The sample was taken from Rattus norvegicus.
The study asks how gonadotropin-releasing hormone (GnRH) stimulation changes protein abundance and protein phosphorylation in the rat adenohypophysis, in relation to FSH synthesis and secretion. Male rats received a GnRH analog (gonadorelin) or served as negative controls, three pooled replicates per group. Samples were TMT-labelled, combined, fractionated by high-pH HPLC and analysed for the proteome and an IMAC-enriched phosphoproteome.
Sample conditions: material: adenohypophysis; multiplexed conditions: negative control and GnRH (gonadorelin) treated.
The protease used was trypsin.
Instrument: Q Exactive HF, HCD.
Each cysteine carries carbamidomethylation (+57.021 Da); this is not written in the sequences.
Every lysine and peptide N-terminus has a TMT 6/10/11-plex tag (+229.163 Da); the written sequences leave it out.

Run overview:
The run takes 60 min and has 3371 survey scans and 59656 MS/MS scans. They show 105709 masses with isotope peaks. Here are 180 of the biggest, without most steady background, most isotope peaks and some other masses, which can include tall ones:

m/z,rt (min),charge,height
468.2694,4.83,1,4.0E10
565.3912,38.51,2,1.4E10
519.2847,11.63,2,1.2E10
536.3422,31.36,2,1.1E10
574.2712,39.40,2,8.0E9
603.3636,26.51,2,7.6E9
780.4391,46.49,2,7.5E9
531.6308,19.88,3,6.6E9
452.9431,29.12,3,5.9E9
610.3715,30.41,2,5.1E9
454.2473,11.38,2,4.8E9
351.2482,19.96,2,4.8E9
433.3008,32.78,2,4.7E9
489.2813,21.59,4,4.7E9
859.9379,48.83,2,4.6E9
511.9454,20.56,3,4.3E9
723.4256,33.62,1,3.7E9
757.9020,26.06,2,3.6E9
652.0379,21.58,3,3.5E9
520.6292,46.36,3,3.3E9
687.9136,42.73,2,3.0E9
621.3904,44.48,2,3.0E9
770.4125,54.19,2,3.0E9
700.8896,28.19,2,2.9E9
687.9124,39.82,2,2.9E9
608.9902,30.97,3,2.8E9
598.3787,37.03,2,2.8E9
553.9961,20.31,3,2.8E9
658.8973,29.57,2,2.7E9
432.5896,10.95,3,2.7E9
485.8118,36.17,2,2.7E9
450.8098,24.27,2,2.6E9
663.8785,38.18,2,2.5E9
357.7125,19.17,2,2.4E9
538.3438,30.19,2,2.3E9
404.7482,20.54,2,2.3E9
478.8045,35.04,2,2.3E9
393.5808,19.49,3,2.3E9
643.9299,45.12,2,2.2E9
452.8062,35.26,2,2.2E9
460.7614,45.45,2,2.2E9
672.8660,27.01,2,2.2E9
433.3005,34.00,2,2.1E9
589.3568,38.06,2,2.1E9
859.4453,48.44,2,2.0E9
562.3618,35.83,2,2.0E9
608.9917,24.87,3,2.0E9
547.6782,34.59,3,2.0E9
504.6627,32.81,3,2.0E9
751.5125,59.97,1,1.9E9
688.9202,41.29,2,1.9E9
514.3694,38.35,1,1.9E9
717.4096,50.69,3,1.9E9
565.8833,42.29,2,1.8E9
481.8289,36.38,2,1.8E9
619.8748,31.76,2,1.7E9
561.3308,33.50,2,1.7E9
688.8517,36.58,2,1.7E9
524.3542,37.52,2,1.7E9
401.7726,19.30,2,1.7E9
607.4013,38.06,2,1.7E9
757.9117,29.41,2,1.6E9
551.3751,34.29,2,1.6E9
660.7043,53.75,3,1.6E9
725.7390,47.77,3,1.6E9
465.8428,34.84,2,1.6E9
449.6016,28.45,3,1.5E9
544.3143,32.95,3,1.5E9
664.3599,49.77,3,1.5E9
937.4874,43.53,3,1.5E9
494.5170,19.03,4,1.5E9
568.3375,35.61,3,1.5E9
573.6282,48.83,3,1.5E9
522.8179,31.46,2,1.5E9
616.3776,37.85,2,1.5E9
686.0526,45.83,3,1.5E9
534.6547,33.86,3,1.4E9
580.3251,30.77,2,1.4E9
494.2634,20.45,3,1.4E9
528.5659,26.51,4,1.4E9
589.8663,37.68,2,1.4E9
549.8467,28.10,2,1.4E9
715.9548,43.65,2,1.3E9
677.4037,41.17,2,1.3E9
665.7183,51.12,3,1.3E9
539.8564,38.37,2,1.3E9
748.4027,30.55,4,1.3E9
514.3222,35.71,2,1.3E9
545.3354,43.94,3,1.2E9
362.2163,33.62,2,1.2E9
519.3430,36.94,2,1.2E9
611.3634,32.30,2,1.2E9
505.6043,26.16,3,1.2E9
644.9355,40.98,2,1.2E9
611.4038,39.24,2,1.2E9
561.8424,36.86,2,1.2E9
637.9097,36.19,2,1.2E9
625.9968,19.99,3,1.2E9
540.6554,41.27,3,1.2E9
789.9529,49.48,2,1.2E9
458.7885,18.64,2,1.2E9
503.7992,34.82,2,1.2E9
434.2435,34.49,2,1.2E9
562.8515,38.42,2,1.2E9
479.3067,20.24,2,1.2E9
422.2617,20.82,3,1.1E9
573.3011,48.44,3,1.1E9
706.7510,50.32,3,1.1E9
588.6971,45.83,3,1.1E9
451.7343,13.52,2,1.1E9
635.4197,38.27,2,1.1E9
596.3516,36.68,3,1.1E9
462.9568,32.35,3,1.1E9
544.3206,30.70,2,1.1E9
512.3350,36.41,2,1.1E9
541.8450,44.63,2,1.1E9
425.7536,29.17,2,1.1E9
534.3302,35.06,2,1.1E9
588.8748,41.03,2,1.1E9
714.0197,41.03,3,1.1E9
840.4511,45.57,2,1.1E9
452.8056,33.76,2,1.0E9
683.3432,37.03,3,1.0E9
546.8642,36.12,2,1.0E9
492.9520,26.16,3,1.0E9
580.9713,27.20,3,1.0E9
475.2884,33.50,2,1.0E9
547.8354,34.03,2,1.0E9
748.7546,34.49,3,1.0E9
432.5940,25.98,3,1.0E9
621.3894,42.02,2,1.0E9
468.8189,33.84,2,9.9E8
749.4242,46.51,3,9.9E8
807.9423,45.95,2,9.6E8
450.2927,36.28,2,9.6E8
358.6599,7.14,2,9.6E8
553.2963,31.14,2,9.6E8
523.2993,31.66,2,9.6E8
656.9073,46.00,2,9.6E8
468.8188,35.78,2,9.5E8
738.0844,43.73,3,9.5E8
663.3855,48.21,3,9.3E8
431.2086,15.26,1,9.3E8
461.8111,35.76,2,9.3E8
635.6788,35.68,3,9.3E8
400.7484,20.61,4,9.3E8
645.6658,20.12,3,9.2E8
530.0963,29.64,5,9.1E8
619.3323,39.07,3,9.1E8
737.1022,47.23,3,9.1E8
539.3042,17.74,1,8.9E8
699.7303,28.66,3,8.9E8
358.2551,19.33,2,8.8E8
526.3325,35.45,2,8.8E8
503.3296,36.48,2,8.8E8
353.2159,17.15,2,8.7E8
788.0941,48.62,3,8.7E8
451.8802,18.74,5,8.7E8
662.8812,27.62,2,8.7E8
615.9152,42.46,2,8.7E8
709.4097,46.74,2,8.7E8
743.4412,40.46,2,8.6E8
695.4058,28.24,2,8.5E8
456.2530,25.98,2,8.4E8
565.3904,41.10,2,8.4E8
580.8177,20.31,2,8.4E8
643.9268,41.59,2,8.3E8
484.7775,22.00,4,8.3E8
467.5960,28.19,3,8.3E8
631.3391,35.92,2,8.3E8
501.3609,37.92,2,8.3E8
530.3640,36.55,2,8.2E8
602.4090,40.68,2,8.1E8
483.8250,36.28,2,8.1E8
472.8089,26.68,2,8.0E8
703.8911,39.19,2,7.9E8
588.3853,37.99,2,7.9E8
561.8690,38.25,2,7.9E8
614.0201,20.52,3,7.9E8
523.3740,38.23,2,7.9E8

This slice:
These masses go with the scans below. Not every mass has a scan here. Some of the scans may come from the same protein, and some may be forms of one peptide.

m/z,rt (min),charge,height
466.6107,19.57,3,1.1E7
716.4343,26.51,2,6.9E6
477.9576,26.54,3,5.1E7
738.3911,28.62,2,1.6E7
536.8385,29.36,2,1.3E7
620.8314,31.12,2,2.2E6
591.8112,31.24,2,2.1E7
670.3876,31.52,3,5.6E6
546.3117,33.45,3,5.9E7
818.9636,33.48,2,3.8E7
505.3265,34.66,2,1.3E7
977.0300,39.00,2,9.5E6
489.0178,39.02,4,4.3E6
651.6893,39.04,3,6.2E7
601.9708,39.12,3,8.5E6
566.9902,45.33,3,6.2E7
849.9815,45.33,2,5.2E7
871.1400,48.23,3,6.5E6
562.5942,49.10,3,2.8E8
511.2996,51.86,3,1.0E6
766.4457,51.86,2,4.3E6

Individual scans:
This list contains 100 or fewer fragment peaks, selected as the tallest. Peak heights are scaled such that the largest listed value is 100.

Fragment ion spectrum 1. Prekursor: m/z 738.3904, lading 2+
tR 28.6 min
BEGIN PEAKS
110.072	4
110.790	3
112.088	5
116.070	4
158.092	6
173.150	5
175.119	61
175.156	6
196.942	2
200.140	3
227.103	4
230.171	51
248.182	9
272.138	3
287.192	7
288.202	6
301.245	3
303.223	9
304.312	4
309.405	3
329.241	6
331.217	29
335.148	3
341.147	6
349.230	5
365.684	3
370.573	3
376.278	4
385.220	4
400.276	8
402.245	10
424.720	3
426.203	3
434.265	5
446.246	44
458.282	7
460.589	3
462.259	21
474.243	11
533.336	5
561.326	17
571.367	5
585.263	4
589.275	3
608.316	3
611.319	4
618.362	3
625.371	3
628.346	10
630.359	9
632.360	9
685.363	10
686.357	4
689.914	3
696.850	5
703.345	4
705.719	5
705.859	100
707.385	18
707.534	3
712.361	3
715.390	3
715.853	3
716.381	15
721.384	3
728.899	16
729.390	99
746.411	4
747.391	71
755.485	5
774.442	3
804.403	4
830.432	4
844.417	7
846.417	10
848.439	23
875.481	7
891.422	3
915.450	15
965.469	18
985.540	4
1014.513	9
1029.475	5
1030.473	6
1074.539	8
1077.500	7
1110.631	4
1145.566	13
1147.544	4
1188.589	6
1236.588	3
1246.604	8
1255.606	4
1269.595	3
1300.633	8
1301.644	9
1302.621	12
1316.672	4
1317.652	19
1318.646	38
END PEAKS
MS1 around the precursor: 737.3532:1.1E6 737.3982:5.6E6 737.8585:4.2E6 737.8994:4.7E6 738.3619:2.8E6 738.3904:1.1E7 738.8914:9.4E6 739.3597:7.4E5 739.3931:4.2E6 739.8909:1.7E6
Leading candidate: TMVADTPENLR
Probability: 99%
Protein: LIM and SH3 domain protein 1 (Lasp1, Q99MZ8)
What each peak is:
175.119 → y1 +R
288.202 → y2 +L
402.245 → y3 +N
628.346 → y5 +PE
729.390 → y6 +T
844.417 → y7 +D
915.450 → y8 +A
1014.513 → y9 +V
1145.566 → y10 +M
331.217 → b1 +T
462.259 → b2 +M
561.326 → b3 +V
632.360 → b4 +A
747.391 → b5 +D
848.439 → b6 +T
1074.539 → b8 +PE
1188.589 → b9 +N
1301.644 → b10 +L
158.092 → y1-NH3
385.220 → y3-NH3
611.319 → y5-NH3
712.361 → y6-NH3
830.432 → b6-H2O
303.223 → a1
434.265 → a2
533.336 → a3
227.103 → int(PE)
341.147 → int(PEN)
112.088 → Imm-R-NH3
230.171 → whole tag

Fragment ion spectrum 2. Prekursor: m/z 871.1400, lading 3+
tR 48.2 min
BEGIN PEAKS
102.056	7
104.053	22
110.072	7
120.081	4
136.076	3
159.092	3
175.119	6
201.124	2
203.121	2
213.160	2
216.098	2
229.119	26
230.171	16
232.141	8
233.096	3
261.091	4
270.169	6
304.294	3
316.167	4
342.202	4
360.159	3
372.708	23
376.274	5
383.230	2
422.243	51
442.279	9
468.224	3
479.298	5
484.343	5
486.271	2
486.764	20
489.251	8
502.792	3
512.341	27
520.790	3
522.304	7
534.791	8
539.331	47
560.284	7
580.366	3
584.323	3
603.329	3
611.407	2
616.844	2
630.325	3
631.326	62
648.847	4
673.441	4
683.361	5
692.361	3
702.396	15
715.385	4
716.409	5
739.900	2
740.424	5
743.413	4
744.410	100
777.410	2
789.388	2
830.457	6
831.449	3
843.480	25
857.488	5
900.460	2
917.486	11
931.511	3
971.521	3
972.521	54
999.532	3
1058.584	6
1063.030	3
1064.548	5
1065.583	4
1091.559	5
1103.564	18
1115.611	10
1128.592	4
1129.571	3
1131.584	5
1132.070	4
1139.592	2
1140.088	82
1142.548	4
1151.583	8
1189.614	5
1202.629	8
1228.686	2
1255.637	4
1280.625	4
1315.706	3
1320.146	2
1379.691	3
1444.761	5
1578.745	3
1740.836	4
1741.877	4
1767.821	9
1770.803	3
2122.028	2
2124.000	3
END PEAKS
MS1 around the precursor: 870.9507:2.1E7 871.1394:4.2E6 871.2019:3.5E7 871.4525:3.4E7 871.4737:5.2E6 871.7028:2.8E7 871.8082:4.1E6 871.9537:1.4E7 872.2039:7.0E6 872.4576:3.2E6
Leading candidate: LAM[Oxidation]LQEHVESLGPISDLASTVR
Probability: 90%
Protein: Cytoskeleton-associated protein 4 (Ckap4, D3ZH41)
What each peak is:
175.119 → y1 +R
1058.584 → y10
1115.611 → y11 +G
1228.686 → y12 +L
1315.706 → y13 +S
1444.761 → y14 +E
931.511 → b6
534.791 → b7++ +H
584.323 → b8++ +V
648.847 → b9++ +E
692.361 → b10++ +S
777.410 → b12++ +LG
743.413 → y7-H2O
520.790 → y10-H2O++
683.361 → b10-H2O++
739.900 → b11-H2O++
917.486 → b15-NH3++
102.056 → Imm-E
104.053 → Imm-M
110.072 → Imm-H
230.171 → whole tag
Likely interfering peptide: SGDAAIVEMVPGKPMCVESFSQYPPLGR, 4+, precursor 870.95. Ions: y2 232.141, y4 442.279, b3 489.251, y5 539.331, b4 560.284, b5 631.326, y6 702.396, b6 744.410, y7 830.457, b7 843.480, b8 972.521, y9 1064.548, b9 1103.564, y10 1151.583, b10 1202.629, y11 1280.625, y12 1379.691, y15 1767.821

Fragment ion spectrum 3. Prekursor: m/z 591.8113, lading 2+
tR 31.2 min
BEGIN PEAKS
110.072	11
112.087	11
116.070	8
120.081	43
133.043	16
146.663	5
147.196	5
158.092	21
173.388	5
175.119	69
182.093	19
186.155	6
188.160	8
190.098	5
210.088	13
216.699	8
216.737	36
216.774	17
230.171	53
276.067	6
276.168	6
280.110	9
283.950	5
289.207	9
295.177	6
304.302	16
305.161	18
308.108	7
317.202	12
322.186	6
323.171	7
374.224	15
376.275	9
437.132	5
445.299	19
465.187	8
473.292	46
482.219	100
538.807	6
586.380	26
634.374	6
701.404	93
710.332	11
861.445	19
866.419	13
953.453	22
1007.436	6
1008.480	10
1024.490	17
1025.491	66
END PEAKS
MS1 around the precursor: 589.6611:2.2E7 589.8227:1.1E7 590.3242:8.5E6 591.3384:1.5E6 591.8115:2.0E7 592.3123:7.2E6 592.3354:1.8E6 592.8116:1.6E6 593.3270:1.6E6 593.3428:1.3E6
Leading candidate: SGVIDCFR
Probability: 99%
Protein: Electrogenic aspartate/glutamate antiporter SLC25A12, mitochondrial (Slc25a12, F1LX07)
What each peak is:
175.119 → y1 +R
322.186 → y2 +F
482.219 → y3 +C
710.332 → y5 +ID
866.419 → y7 +GV
317.202 → b1 +S
374.224 → b2 +G
473.292 → b3 +V
586.380 → b4 +I
701.404 → b5 +D
861.445 → b6 +C
158.092 → y1-NH3
305.161 → y2-NH3
465.187 → y3-NH3
289.207 → a1
445.299 → a3
276.067 → int(DC)
280.110 → int(CF-CO)
308.108 → int(CF)
112.087 → Imm-R-NH3
120.081 → Imm-F
133.043 → Imm-C(cam)
230.171 → whole tag

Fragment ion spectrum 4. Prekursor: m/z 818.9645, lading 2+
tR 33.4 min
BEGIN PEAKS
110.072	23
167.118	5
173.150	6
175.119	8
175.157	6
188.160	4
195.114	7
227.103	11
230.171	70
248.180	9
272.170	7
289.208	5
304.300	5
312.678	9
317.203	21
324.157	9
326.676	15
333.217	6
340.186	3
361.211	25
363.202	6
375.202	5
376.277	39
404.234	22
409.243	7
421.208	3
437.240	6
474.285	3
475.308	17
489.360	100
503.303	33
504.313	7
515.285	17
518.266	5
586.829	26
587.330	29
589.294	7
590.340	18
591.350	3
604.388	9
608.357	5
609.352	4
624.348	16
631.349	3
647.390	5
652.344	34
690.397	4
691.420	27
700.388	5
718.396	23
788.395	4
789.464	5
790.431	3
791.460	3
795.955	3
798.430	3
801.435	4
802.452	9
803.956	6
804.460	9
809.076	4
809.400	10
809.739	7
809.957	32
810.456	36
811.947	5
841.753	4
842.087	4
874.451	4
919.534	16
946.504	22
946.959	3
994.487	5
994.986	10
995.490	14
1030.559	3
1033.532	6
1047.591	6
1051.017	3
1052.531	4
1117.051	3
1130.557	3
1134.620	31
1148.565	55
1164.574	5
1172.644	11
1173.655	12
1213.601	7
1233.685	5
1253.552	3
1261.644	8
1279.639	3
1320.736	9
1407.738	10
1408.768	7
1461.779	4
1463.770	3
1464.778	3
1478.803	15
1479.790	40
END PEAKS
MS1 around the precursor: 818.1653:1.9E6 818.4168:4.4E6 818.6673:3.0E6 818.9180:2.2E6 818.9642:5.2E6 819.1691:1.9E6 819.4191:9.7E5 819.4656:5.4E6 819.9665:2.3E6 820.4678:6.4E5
Leading candidate: SSVSQVESDLK
Probability: 99%
Protein: Cytoskeleton-associated protein 4 (Ckap4, D3ZH41)
What each peak is:
376.277 → y1 +K
489.360 → y2 +L
604.388 → y3 +D
691.420 → y4 +S
919.534 → y6 +VE
1047.591 → y7 +Q
1134.620 → y8 +S
1233.685 → y9 +V
1320.736 → y10 +S
317.203 → b1 +S
404.234 → b2 +S
503.303 → b3 +V
590.340 → b4 +S
718.396 → b5 +Q
946.504 → b7 +VE
1033.532 → b8 +S
1148.565 → b9 +D
1261.644 → b10 +L
802.452 → y5-H2O
1030.559 → y7-NH3
652.344 → y10-NH3++
700.388 → b5-H2O
1130.557 → b9-H2O
289.208 → a1
475.308 → a3
690.397 → a5
809.957 → parent-H2O++
810.456 → parent-NH3++
230.171 → whole tag

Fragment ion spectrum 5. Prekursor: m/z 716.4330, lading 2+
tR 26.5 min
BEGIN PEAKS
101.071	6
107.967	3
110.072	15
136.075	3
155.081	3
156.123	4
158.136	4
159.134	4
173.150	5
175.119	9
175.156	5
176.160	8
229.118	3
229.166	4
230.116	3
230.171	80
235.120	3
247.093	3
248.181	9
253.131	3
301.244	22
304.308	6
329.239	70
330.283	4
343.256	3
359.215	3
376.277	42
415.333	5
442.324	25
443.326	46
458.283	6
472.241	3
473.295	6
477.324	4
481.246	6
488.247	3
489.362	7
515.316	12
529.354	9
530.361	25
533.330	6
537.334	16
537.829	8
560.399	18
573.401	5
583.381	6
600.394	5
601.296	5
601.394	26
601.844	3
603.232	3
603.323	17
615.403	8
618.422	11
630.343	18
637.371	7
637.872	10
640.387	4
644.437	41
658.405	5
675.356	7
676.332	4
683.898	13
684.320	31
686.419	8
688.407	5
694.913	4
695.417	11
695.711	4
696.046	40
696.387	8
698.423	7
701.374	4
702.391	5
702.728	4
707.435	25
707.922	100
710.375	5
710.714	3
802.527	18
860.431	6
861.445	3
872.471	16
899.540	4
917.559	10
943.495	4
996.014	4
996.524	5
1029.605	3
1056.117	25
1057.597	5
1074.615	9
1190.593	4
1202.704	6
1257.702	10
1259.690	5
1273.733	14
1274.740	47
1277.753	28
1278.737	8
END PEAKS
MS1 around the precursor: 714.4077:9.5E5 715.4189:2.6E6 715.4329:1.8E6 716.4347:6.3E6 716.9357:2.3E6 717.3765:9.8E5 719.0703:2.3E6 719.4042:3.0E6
Leading candidate: ERDIEALK
Probability: 95%
Protein: Cytoskeleton-associated protein 4 (Ckap4, D3ZH41)
What each peak is:
376.277 → y1 +K
489.362 → y2 +L
560.399 → y3 +A
802.527 → y5 +IE
917.559 → y6 +D
537.334 → y7++ +R
359.215 → b1 +E
515.316 → b2 +R
630.343 → b3 +D
872.471 → b5 +IE
899.540 → y6-H2O
707.435 → parent-H2O++
707.922 → parent-NH3++
230.171 → whole tag

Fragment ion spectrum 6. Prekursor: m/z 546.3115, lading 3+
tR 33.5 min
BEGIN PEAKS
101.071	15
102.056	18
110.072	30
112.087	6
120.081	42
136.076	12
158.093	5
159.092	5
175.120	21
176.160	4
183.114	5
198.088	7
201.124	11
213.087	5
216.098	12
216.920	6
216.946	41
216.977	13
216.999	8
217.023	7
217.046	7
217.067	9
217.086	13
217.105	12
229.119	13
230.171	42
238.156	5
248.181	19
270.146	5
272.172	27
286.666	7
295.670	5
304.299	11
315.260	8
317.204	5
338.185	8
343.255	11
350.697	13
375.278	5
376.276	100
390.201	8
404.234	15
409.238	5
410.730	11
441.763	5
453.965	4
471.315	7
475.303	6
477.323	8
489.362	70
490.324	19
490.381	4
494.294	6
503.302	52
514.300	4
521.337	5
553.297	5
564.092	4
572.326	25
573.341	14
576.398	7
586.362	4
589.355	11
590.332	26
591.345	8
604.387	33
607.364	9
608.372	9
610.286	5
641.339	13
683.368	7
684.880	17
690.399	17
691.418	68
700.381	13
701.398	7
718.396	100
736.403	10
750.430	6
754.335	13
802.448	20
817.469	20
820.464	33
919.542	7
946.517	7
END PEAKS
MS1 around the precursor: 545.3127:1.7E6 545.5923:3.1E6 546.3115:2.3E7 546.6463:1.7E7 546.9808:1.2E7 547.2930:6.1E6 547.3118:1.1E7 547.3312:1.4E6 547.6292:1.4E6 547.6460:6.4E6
The same neutral mass as scan 4, at another charge and at about the same time. Shared peaks include that scan's b4, b5, b7, y1, y2, y3, y4 and y6.
Leading candidate: SSVSQVESDLK
Probability: 99%
Protein: Cytoskeleton-associated protein 4 (Ckap4, D3ZH41)
What each peak is:
376.276 → y1 +K
489.362 → y2 +L
604.387 → y3 +D
691.418 → y4 +S
820.464 → y5 +E
410.730 → y5++
919.542 → y6 +V
317.204 → b1 +S
404.234 → b2 +S
503.302 → b3 +V
590.332 → b4 +S
718.396 → b5 +Q
817.469 → b6 +V
946.517 → b7 +E
802.448 → y5-H2O
572.326 → b4-H2O
700.381 → b5-H2O
475.303 → a3
690.399 → a5
198.088 → int(SQ-H2O)
201.124 → int(VE-CO)
216.098 → int(SQ)
229.119 → int(VE)
101.071 → Imm-Q
102.056 → Imm-E
230.171 → whole tag

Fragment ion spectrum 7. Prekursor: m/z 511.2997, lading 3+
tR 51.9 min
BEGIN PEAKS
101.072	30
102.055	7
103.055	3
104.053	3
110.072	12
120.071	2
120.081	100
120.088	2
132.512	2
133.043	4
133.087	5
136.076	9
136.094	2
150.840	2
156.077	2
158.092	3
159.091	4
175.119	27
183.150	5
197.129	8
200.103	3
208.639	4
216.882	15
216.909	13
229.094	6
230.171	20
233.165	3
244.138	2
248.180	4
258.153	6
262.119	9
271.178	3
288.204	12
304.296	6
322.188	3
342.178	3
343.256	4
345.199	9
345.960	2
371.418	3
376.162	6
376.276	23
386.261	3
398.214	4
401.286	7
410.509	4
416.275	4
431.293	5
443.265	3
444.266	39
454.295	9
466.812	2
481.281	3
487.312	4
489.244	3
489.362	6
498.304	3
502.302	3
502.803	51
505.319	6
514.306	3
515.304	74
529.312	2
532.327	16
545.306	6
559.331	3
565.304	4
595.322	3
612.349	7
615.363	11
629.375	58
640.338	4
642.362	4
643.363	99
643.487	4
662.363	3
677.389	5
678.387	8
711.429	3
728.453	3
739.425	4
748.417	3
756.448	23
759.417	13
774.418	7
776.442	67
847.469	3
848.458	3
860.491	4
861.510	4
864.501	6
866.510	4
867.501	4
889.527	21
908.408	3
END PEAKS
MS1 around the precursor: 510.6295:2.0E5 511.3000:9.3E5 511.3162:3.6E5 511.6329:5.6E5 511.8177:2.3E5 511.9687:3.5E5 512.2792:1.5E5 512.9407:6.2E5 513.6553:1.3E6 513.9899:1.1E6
Leading candidate: DVAQIFNNILR
Probability: 99%
Protein: Calcium binding protein 39 (Cab39, A0A0G2JZH0)
What each peak is:
175.119 → y1 +R
288.204 → y2 +L
401.286 → y3 +I
629.375 → y5 +NN
776.442 → y6 +F
889.527 → y7 +I
345.199 → b1 +D
444.266 → b2 +V
515.304 → b3 +A
643.363 → b4 +Q
756.448 → b5 +I
158.092 → y1-NH3
271.178 → y2-NH3
136.094 → y2-NH3++
498.304 → y4-NH3
612.349 → y5-NH3
759.417 → y6-NH3
739.425 → b5-NH3
416.275 → a2
487.312 → a3
615.363 → a4
728.453 → a5
200.103 → int(AQ)
229.094 → int(NN)
262.119 → int(FN)
342.178 → int(NNI)
376.162 → int(FNN)
489.244 → int(IFNN)
101.072 → Imm-Q
120.081 → Imm-F
230.171 → whole tag

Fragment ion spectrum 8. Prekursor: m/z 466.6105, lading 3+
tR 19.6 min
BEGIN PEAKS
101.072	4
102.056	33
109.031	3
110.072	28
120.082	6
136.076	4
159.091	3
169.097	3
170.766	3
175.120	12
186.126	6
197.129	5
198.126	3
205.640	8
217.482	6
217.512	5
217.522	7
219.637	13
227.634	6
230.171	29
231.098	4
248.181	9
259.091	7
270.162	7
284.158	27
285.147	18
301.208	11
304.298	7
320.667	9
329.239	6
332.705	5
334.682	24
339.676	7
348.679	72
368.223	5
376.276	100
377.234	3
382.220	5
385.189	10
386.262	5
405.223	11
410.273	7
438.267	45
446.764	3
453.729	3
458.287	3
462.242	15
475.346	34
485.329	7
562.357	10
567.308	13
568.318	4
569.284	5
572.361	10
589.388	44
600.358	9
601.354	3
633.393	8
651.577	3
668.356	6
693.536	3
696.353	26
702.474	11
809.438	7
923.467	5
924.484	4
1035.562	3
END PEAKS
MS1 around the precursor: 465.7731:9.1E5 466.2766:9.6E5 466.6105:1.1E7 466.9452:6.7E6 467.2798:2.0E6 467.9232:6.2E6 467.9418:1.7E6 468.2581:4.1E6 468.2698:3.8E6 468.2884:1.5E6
Leading candidate: AHEELNVK
Probability: 99%
Protein: Intraflagellar transport 52 (Ift52, D4A5T7)
What each peak is:
376.276 → y1 +K
475.346 → y2 +V
589.388 → y3 +N
702.474 → y4 +L
301.208 → b1 +A
438.267 → b2 +H
219.637 → b2++
567.308 → b3 +E
284.158 → b3++
696.353 → b4 +E
348.679 → b4++
809.438 → b5 +L
405.223 → b5++
462.242 → b6++ +N
572.361 → y3-NH3
339.676 → b4-H2O++
453.729 → b6-NH3++
410.273 → a2
668.356 → a4
231.098 → int(EE-CO)
259.091 → int(EE)
102.056 → Imm-E
110.072 → Imm-H
230.171 → whole tag

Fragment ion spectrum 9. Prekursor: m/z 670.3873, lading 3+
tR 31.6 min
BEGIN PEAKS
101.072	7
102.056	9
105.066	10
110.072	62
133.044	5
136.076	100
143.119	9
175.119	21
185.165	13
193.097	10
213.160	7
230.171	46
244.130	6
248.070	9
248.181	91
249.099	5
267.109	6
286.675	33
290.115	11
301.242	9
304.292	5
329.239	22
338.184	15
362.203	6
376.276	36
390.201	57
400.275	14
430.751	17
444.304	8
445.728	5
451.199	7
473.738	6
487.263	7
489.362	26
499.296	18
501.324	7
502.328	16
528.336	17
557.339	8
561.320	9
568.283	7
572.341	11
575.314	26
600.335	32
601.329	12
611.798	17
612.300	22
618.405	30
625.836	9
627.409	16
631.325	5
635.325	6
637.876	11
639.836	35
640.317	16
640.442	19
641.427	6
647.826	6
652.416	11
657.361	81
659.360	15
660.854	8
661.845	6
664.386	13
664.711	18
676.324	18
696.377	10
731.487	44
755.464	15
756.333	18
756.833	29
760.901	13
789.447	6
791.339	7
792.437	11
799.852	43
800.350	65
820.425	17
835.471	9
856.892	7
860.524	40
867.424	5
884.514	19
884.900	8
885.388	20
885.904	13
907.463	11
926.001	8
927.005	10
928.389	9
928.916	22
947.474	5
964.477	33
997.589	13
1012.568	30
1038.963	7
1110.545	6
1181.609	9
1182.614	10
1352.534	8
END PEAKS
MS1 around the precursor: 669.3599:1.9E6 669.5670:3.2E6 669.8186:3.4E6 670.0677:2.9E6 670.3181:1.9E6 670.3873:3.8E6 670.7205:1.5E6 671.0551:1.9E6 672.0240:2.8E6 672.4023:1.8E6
Leading candidate: VAQVQEQHELEIK
Probability: 99%
Protein: 5-azacytidine induced gene 1 (Predicted), isoform CRA_a (Cep131, A6HLA8)
What each peak is:
376.276 → y1 +K
489.362 → y2 +I
618.405 → y3 +E
731.487 → y4 +L
860.524 → y5 +E
997.589 → y6 +H
499.296 → y6++
329.239 → b1 +V
400.275 → b2 +A
528.336 → b3 +Q
627.409 → b4 +V
755.464 → b5 +Q
884.514 → b6 +E
1012.568 → b7 +Q
575.314 → b8++ +H
639.836 → b9++ +E
696.377 → b10++ +L
760.901 → b11++ +E
631.325 → b9-NH3++
301.242 → a1
664.386 → parent-H2O+++
664.711 → parent-NH3+++
101.072 → Imm-Q
102.056 → Imm-E
110.072 → Imm-H
230.171 → whole tag

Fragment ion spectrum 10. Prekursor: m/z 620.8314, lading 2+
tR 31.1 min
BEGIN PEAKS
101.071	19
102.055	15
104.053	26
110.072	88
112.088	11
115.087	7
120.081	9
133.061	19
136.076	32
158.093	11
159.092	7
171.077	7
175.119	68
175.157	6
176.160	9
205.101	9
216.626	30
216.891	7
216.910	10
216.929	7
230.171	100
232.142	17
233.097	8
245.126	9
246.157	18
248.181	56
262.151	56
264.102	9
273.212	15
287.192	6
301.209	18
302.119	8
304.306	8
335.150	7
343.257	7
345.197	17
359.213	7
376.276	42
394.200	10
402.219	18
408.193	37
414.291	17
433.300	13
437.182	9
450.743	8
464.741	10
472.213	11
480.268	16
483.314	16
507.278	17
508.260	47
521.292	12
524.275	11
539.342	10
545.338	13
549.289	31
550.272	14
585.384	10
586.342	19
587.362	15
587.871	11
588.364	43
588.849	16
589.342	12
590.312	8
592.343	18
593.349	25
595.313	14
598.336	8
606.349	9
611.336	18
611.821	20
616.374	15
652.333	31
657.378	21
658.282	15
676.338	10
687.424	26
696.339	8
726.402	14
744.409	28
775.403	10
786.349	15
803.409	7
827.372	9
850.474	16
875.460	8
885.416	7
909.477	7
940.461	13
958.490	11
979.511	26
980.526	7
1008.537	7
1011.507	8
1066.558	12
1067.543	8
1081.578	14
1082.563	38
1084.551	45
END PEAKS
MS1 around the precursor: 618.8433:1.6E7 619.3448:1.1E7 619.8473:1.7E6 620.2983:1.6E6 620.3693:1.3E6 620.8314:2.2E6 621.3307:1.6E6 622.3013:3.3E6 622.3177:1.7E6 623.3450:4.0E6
Leading candidate: ALMAAYESR
Probability: 99%
Protein: Dicarboxylate carrier UCP2 (Ucp2, P56500)
What each peak is:
175.119 → y1 +R
262.151 → y2 +S
696.339 → y6
827.372 → y7 +M
940.461 → y8 +L
301.209 → b1 +A
414.291 → b2 +L
545.338 → b3 +M
616.374 → b4 +A
850.474 → b6 +AY
979.511 → b7 +E
1066.558 → b8 +S
158.093 → y1-NH3
245.126 → y2-NH3
273.212 → a1
611.821 → parent-H2O++
102.055 → Imm-E
104.053 → Imm-M
112.088 → Imm-R-NH3
136.076 → Imm-Y
230.171 → whole tag

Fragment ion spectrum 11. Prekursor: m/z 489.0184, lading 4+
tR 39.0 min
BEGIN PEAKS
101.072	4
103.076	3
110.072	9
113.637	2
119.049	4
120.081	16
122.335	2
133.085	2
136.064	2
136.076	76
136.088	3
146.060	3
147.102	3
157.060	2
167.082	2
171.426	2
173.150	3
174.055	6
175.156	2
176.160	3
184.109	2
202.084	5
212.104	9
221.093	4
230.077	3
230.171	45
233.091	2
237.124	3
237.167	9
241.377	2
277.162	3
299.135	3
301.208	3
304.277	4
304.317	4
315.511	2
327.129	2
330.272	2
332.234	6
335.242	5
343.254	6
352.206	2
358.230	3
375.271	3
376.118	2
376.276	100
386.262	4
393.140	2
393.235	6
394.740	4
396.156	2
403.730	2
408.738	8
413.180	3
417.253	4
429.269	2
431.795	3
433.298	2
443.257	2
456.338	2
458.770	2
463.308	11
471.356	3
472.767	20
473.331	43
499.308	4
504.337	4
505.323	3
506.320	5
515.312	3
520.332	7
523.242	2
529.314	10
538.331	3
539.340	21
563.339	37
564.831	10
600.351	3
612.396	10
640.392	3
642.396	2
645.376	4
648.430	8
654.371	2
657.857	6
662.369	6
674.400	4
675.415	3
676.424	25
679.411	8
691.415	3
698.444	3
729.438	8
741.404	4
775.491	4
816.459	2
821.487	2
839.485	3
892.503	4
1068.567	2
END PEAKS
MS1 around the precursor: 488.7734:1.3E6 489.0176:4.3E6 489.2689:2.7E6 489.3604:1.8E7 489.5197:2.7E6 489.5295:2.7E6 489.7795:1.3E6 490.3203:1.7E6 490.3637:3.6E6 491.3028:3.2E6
Leading candidate: YLGLYNDPNSNPK
Probability: 99%
Protein: Electrogenic aspartate/glutamate antiporter SLC25A12, mitochondrial (Slc25a12, F1LX07)
What each peak is:
376.276 → y1 +K
473.331 → y2 +P
237.167 → y2++
674.400 → y4 +SN
443.257 → y6++ +PN
393.235 → b1 +Y
506.320 → b2 +L
563.339 → b3 +G
676.424 → b4 +L
839.485 → b5 +Y
1068.567 → b7 +ND
821.487 → b5-H2O
648.430 → a4
184.109 → int(PN-CO)
202.084 → int(NS)
212.104 → int(PN)
230.077 → int(ND)
299.135 → int(PNS)
327.129 → int(NDP)
393.140 → int(YND)
413.180 → int(PNSN)
136.076 → Imm-Y
230.171 → whole tag
Likely interfering peptide: TPALISDYK, 3+, precursor 489.29. Ions: b3 499.308, y2 539.340, b4 612.396, y3 654.371, y4 741.404

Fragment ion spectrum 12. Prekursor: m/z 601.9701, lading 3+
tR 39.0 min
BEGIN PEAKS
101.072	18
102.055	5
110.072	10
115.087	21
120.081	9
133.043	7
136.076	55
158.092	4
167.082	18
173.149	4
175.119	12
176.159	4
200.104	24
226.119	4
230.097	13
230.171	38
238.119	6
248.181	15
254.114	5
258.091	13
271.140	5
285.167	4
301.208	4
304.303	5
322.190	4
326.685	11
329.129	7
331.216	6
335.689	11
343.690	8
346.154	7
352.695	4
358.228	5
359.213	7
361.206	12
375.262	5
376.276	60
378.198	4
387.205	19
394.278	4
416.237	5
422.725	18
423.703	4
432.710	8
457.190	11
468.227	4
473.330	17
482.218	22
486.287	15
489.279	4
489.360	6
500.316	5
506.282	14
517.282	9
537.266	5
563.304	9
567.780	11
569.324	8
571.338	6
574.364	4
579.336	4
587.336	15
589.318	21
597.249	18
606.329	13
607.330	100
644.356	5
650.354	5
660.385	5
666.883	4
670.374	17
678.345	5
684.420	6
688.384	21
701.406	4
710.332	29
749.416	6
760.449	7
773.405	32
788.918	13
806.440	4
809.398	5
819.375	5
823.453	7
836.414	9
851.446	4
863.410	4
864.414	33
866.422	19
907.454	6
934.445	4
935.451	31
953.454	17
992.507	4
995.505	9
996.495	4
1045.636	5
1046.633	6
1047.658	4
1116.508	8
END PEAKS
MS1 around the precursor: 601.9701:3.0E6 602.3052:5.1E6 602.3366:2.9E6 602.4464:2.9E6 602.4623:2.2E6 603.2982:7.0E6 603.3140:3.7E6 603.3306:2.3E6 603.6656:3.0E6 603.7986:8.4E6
Relative to scan 3, this peptide measures about 621.28 Da heavier. Recurring here: that scan's y1, y2, y3, y5 and y7. Shifted by that mass: scan 3's b2 to 995.505 (b8 here).
Leading candidate: AGQTTYSGVIDCFR
Probability: 99%
Protein: Electrogenic aspartate/glutamate antiporter SLC25A12, mitochondrial (Slc25a12, F1LX07)
What each peak is:
175.119 → y1 +R
322.190 → y2 +F
482.218 → y3 +C
597.249 → y4 +D
710.332 → y5 +I
809.398 → y6 +V
866.422 → y7 +G
953.454 → y8 +S
1116.508 → y9 +Y
301.208 → b1 +A
358.228 → b2 +G
486.287 → b3 +Q
587.336 → b4 +T
688.384 → b5 +T
851.446 → b6 +Y
995.505 → b8 +SG
158.092 → y1-NH3
935.451 → y8-H2O
468.227 → y8-H2O++
569.324 → b4-H2O
670.374 → b5-H2O
660.385 → a5
823.453 → a6
101.072 → Imm-Q
120.081 → Imm-F
133.043 → Imm-C(cam)
136.076 → Imm-Y
230.171 → whole tag

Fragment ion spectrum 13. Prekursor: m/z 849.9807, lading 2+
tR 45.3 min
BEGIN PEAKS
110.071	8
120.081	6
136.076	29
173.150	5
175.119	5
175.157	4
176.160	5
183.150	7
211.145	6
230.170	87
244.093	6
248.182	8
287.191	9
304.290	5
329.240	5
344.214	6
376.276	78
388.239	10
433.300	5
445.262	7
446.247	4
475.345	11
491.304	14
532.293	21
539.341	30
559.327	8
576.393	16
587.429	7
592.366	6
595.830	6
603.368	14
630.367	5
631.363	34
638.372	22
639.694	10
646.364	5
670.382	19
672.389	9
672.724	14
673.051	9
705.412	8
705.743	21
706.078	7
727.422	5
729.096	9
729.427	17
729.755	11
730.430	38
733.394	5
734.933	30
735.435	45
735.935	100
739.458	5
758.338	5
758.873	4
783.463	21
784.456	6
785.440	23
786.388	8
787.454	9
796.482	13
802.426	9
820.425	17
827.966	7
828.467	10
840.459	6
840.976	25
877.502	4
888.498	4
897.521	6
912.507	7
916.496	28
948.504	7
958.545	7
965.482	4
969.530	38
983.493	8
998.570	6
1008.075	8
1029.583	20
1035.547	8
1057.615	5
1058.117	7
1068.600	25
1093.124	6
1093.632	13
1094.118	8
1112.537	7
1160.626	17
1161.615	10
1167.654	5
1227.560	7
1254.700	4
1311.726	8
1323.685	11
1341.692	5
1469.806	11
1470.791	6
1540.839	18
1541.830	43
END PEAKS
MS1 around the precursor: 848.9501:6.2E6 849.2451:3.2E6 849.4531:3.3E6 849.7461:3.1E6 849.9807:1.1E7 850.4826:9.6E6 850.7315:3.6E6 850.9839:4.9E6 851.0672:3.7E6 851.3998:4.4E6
Leading candidate: GTGSVVGELMYK
Probability: 99%
Protein: Electrogenic aspartate/glutamate antiporter SLC25A12, mitochondrial (Slc25a12, F1LX07)
What each peak is:
376.276 → y1 +K
539.341 → y2 +Y
670.382 → y3 +M
783.463 → y4 +L
912.507 → y5 +E
969.530 → y6 +G
1068.600 → y7 +V
1254.700 → y9 +SV
1311.726 → y10 +G
287.191 → b1 +G
388.239 → b2 +T
445.262 → b3 +G
532.293 → b4 +S
631.363 → b5 +V
730.430 → b6 +V
787.454 → b7 +G
916.496 → b8 +E
1029.583 → b9 +L
1160.626 → b10 +M
1323.685 → b11 +Y
603.368 → a5
888.498 → a8
840.976 → parent-H2O++
136.076 → Imm-Y
230.170 → whole tag
Likely interfering peptide: SEISSSYEDQCSYFFDK, 3+, precursor 850.73. Ions: b2 446.247, y2 491.304, b3 559.327, y3 638.372, b4 646.364, b5 733.394, y4 785.440, b6 820.425, y5 948.504, b7 983.493, b8 1112.537, b9 1227.560

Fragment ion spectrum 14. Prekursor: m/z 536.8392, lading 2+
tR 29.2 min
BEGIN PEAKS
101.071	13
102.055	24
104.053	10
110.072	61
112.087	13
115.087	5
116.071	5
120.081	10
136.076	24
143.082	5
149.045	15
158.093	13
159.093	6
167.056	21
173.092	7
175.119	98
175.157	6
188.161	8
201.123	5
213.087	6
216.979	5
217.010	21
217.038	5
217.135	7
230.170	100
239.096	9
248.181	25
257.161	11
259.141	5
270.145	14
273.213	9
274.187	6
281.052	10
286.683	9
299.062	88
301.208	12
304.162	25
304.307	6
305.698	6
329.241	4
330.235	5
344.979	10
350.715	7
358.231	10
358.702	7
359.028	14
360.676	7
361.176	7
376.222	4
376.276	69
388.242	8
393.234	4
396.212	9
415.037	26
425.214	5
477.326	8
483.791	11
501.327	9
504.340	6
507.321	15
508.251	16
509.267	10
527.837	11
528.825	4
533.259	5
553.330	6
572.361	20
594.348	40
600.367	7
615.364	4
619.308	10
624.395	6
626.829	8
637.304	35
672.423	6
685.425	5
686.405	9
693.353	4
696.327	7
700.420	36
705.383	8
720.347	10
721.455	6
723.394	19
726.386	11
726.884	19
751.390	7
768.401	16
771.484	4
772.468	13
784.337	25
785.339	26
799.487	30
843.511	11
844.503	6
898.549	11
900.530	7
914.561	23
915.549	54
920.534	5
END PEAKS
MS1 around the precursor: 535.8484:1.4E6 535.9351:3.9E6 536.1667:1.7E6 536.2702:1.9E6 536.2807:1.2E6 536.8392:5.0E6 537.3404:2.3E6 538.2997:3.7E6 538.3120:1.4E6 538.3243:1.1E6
Leading candidate: ASLAQVVR
Probability: 99%
Protein: 5-azacytidine induced gene 1 (Predicted), isoform CRA_a (Cep131, A6HLA8)
What each peak is:
175.119 → y1 +R
274.187 → y2 +V
286.683 → y5++ +AQV
772.468 → y7 +SL
301.208 → b1 +A
388.242 → b2 +S
501.327 → b3 +L
572.361 → b4 +A
700.420 → b5 +Q
799.487 → b6 +V
898.549 → b7 +V
158.093 → y1-NH3
257.161 → y2-NH3
273.213 → a1
672.423 → a5
527.837 → parent-H2O++
101.071 → Imm-Q
112.087 → Imm-R-NH3
230.170 → whole tag
Likely interfering peptide: YDEM[Oxidation]VESMK, 3+, precursor 535.94. Ions: y1 376.276, y3 594.348, b3 637.304, y4 723.394, b4 784.337

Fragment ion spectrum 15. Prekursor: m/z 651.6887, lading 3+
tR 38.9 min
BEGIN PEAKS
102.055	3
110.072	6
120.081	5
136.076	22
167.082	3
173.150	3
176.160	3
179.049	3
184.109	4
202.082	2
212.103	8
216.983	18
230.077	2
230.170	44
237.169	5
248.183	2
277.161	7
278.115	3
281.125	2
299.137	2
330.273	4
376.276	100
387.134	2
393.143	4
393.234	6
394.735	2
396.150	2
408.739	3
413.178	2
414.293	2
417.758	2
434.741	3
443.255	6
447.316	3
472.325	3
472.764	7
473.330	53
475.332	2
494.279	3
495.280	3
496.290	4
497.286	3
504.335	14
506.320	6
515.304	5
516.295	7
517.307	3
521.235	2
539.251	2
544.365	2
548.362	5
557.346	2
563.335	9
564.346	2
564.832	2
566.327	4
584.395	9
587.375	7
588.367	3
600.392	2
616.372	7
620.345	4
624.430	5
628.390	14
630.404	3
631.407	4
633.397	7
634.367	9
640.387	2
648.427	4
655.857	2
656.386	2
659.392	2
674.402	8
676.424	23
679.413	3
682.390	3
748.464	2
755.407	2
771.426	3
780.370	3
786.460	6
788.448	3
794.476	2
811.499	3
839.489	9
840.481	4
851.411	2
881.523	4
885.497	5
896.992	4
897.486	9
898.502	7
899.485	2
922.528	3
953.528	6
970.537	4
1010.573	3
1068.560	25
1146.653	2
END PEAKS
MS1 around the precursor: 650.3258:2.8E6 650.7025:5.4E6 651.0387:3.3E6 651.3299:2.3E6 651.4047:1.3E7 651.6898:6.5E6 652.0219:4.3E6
The same neutral mass as scan 11, in a different charge state and at about the same time. Recurring here: scan 11's b4, b5, b7, y1, y2, y2++, y4 and y6++.
Leading candidate: YLGLYNDPNSNPK
Probability: 99%
Protein: Electrogenic aspartate/glutamate antiporter SLC25A12, mitochondrial (Slc25a12, F1LX07)
What each peak is:
376.276 → y1 +K
473.330 → y2 +P
237.169 → y2++
587.375 → y3 +N
674.402 → y4 +S
788.448 → y5 +N
885.497 → y6 +P
443.255 → y6++
393.234 → b1 +Y
506.320 → b2 +L
563.335 → b3 +G
676.424 → b4 +L
839.489 → b5 +Y
953.528 → b6 +N
1068.560 → b7 +D
656.386 → y4-H2O
771.426 → y5-NH3
434.741 → y6-NH3++
648.427 → a4
811.499 → a5
184.109 → int(PN-CO)
202.082 → int(NS)
212.103 → int(PN)
230.077 → int(ND)
278.115 → int(YN)
281.125 → int(PNS-H2O)
299.137 → int(PNS)
393.143 → int(YND)
413.178 → int(PNSN)
136.076 → Imm-Y
230.170 → whole tag
Likely interfering peptide: AQHLHQLAADTYK, 3+, precursor 652.04. Ions: b3 566.327, y3 640.387, b4 679.413, y6 897.486, y7 1010.573

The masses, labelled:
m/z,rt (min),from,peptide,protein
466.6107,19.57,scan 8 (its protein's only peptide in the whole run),AHEELNVK,Ift52 (rests on one peptide)
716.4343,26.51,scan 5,ERDIEALK,Ckap4
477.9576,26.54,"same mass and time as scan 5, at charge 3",ERDIEALK,Ckap4
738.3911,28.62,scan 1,TMVADTPENLR,Lasp1
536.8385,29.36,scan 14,ASLAQVVR,Cep131
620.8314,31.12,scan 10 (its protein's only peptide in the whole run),ALMAAYESR,Ucp2 (rests on one peptide)
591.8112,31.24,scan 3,SGVIDCFR,Slc25a12
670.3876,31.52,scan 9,VAQVQEQHELEIK,Cep131
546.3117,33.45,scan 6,SSVSQVESDLK,Ckap4
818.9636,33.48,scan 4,SSVSQVESDLK,Ckap4
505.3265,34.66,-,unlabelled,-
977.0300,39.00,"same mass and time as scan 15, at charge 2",YLGLYNDPNSNPK,Slc25a12
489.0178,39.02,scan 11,YLGLYNDPNSNPK,Slc25a12
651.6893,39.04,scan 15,YLGLYNDPNSNPK,Slc25a12
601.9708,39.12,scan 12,AGQTTYSGVIDCFR,Slc25a12
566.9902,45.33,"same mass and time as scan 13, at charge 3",GTGSVVGELMYK,Slc25a12
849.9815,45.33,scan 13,GTGSVVGELMYK,Slc25a12
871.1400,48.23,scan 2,LAM[Oxidation]LQEHVESLGPISDLASTVR,Ckap4
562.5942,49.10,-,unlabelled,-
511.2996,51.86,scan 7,DVAQIFNNILR,Cab39
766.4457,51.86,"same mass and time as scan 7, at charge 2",DVAQIFNNILR,Cab39

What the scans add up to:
- Scans 2, 4, 5 and 6: 3 peptides of Cytoskeleton-associated protein 4 (Ckap4, D3ZH41). These scans cover residues 284-291, 428-449 and 514-524 of its 575 residues.
- Scans 3, 11, 12, 13 and 15: 4 peptides of Electrogenic aspartate/glutamate antiporter SLC25A12, mitochondrial (Slc25a12, F1LX07). These scans cover residues 43-55, 358-369 and 551-564 of its 676 residues.
- Scans 9 and 14: 2 peptides of 5-azacytidine induced gene 1 (Predicted), isoform CRA_a (Cep131, A6HLA8). These scans cover residues 652-664 and 980-987 of its 1069 residues.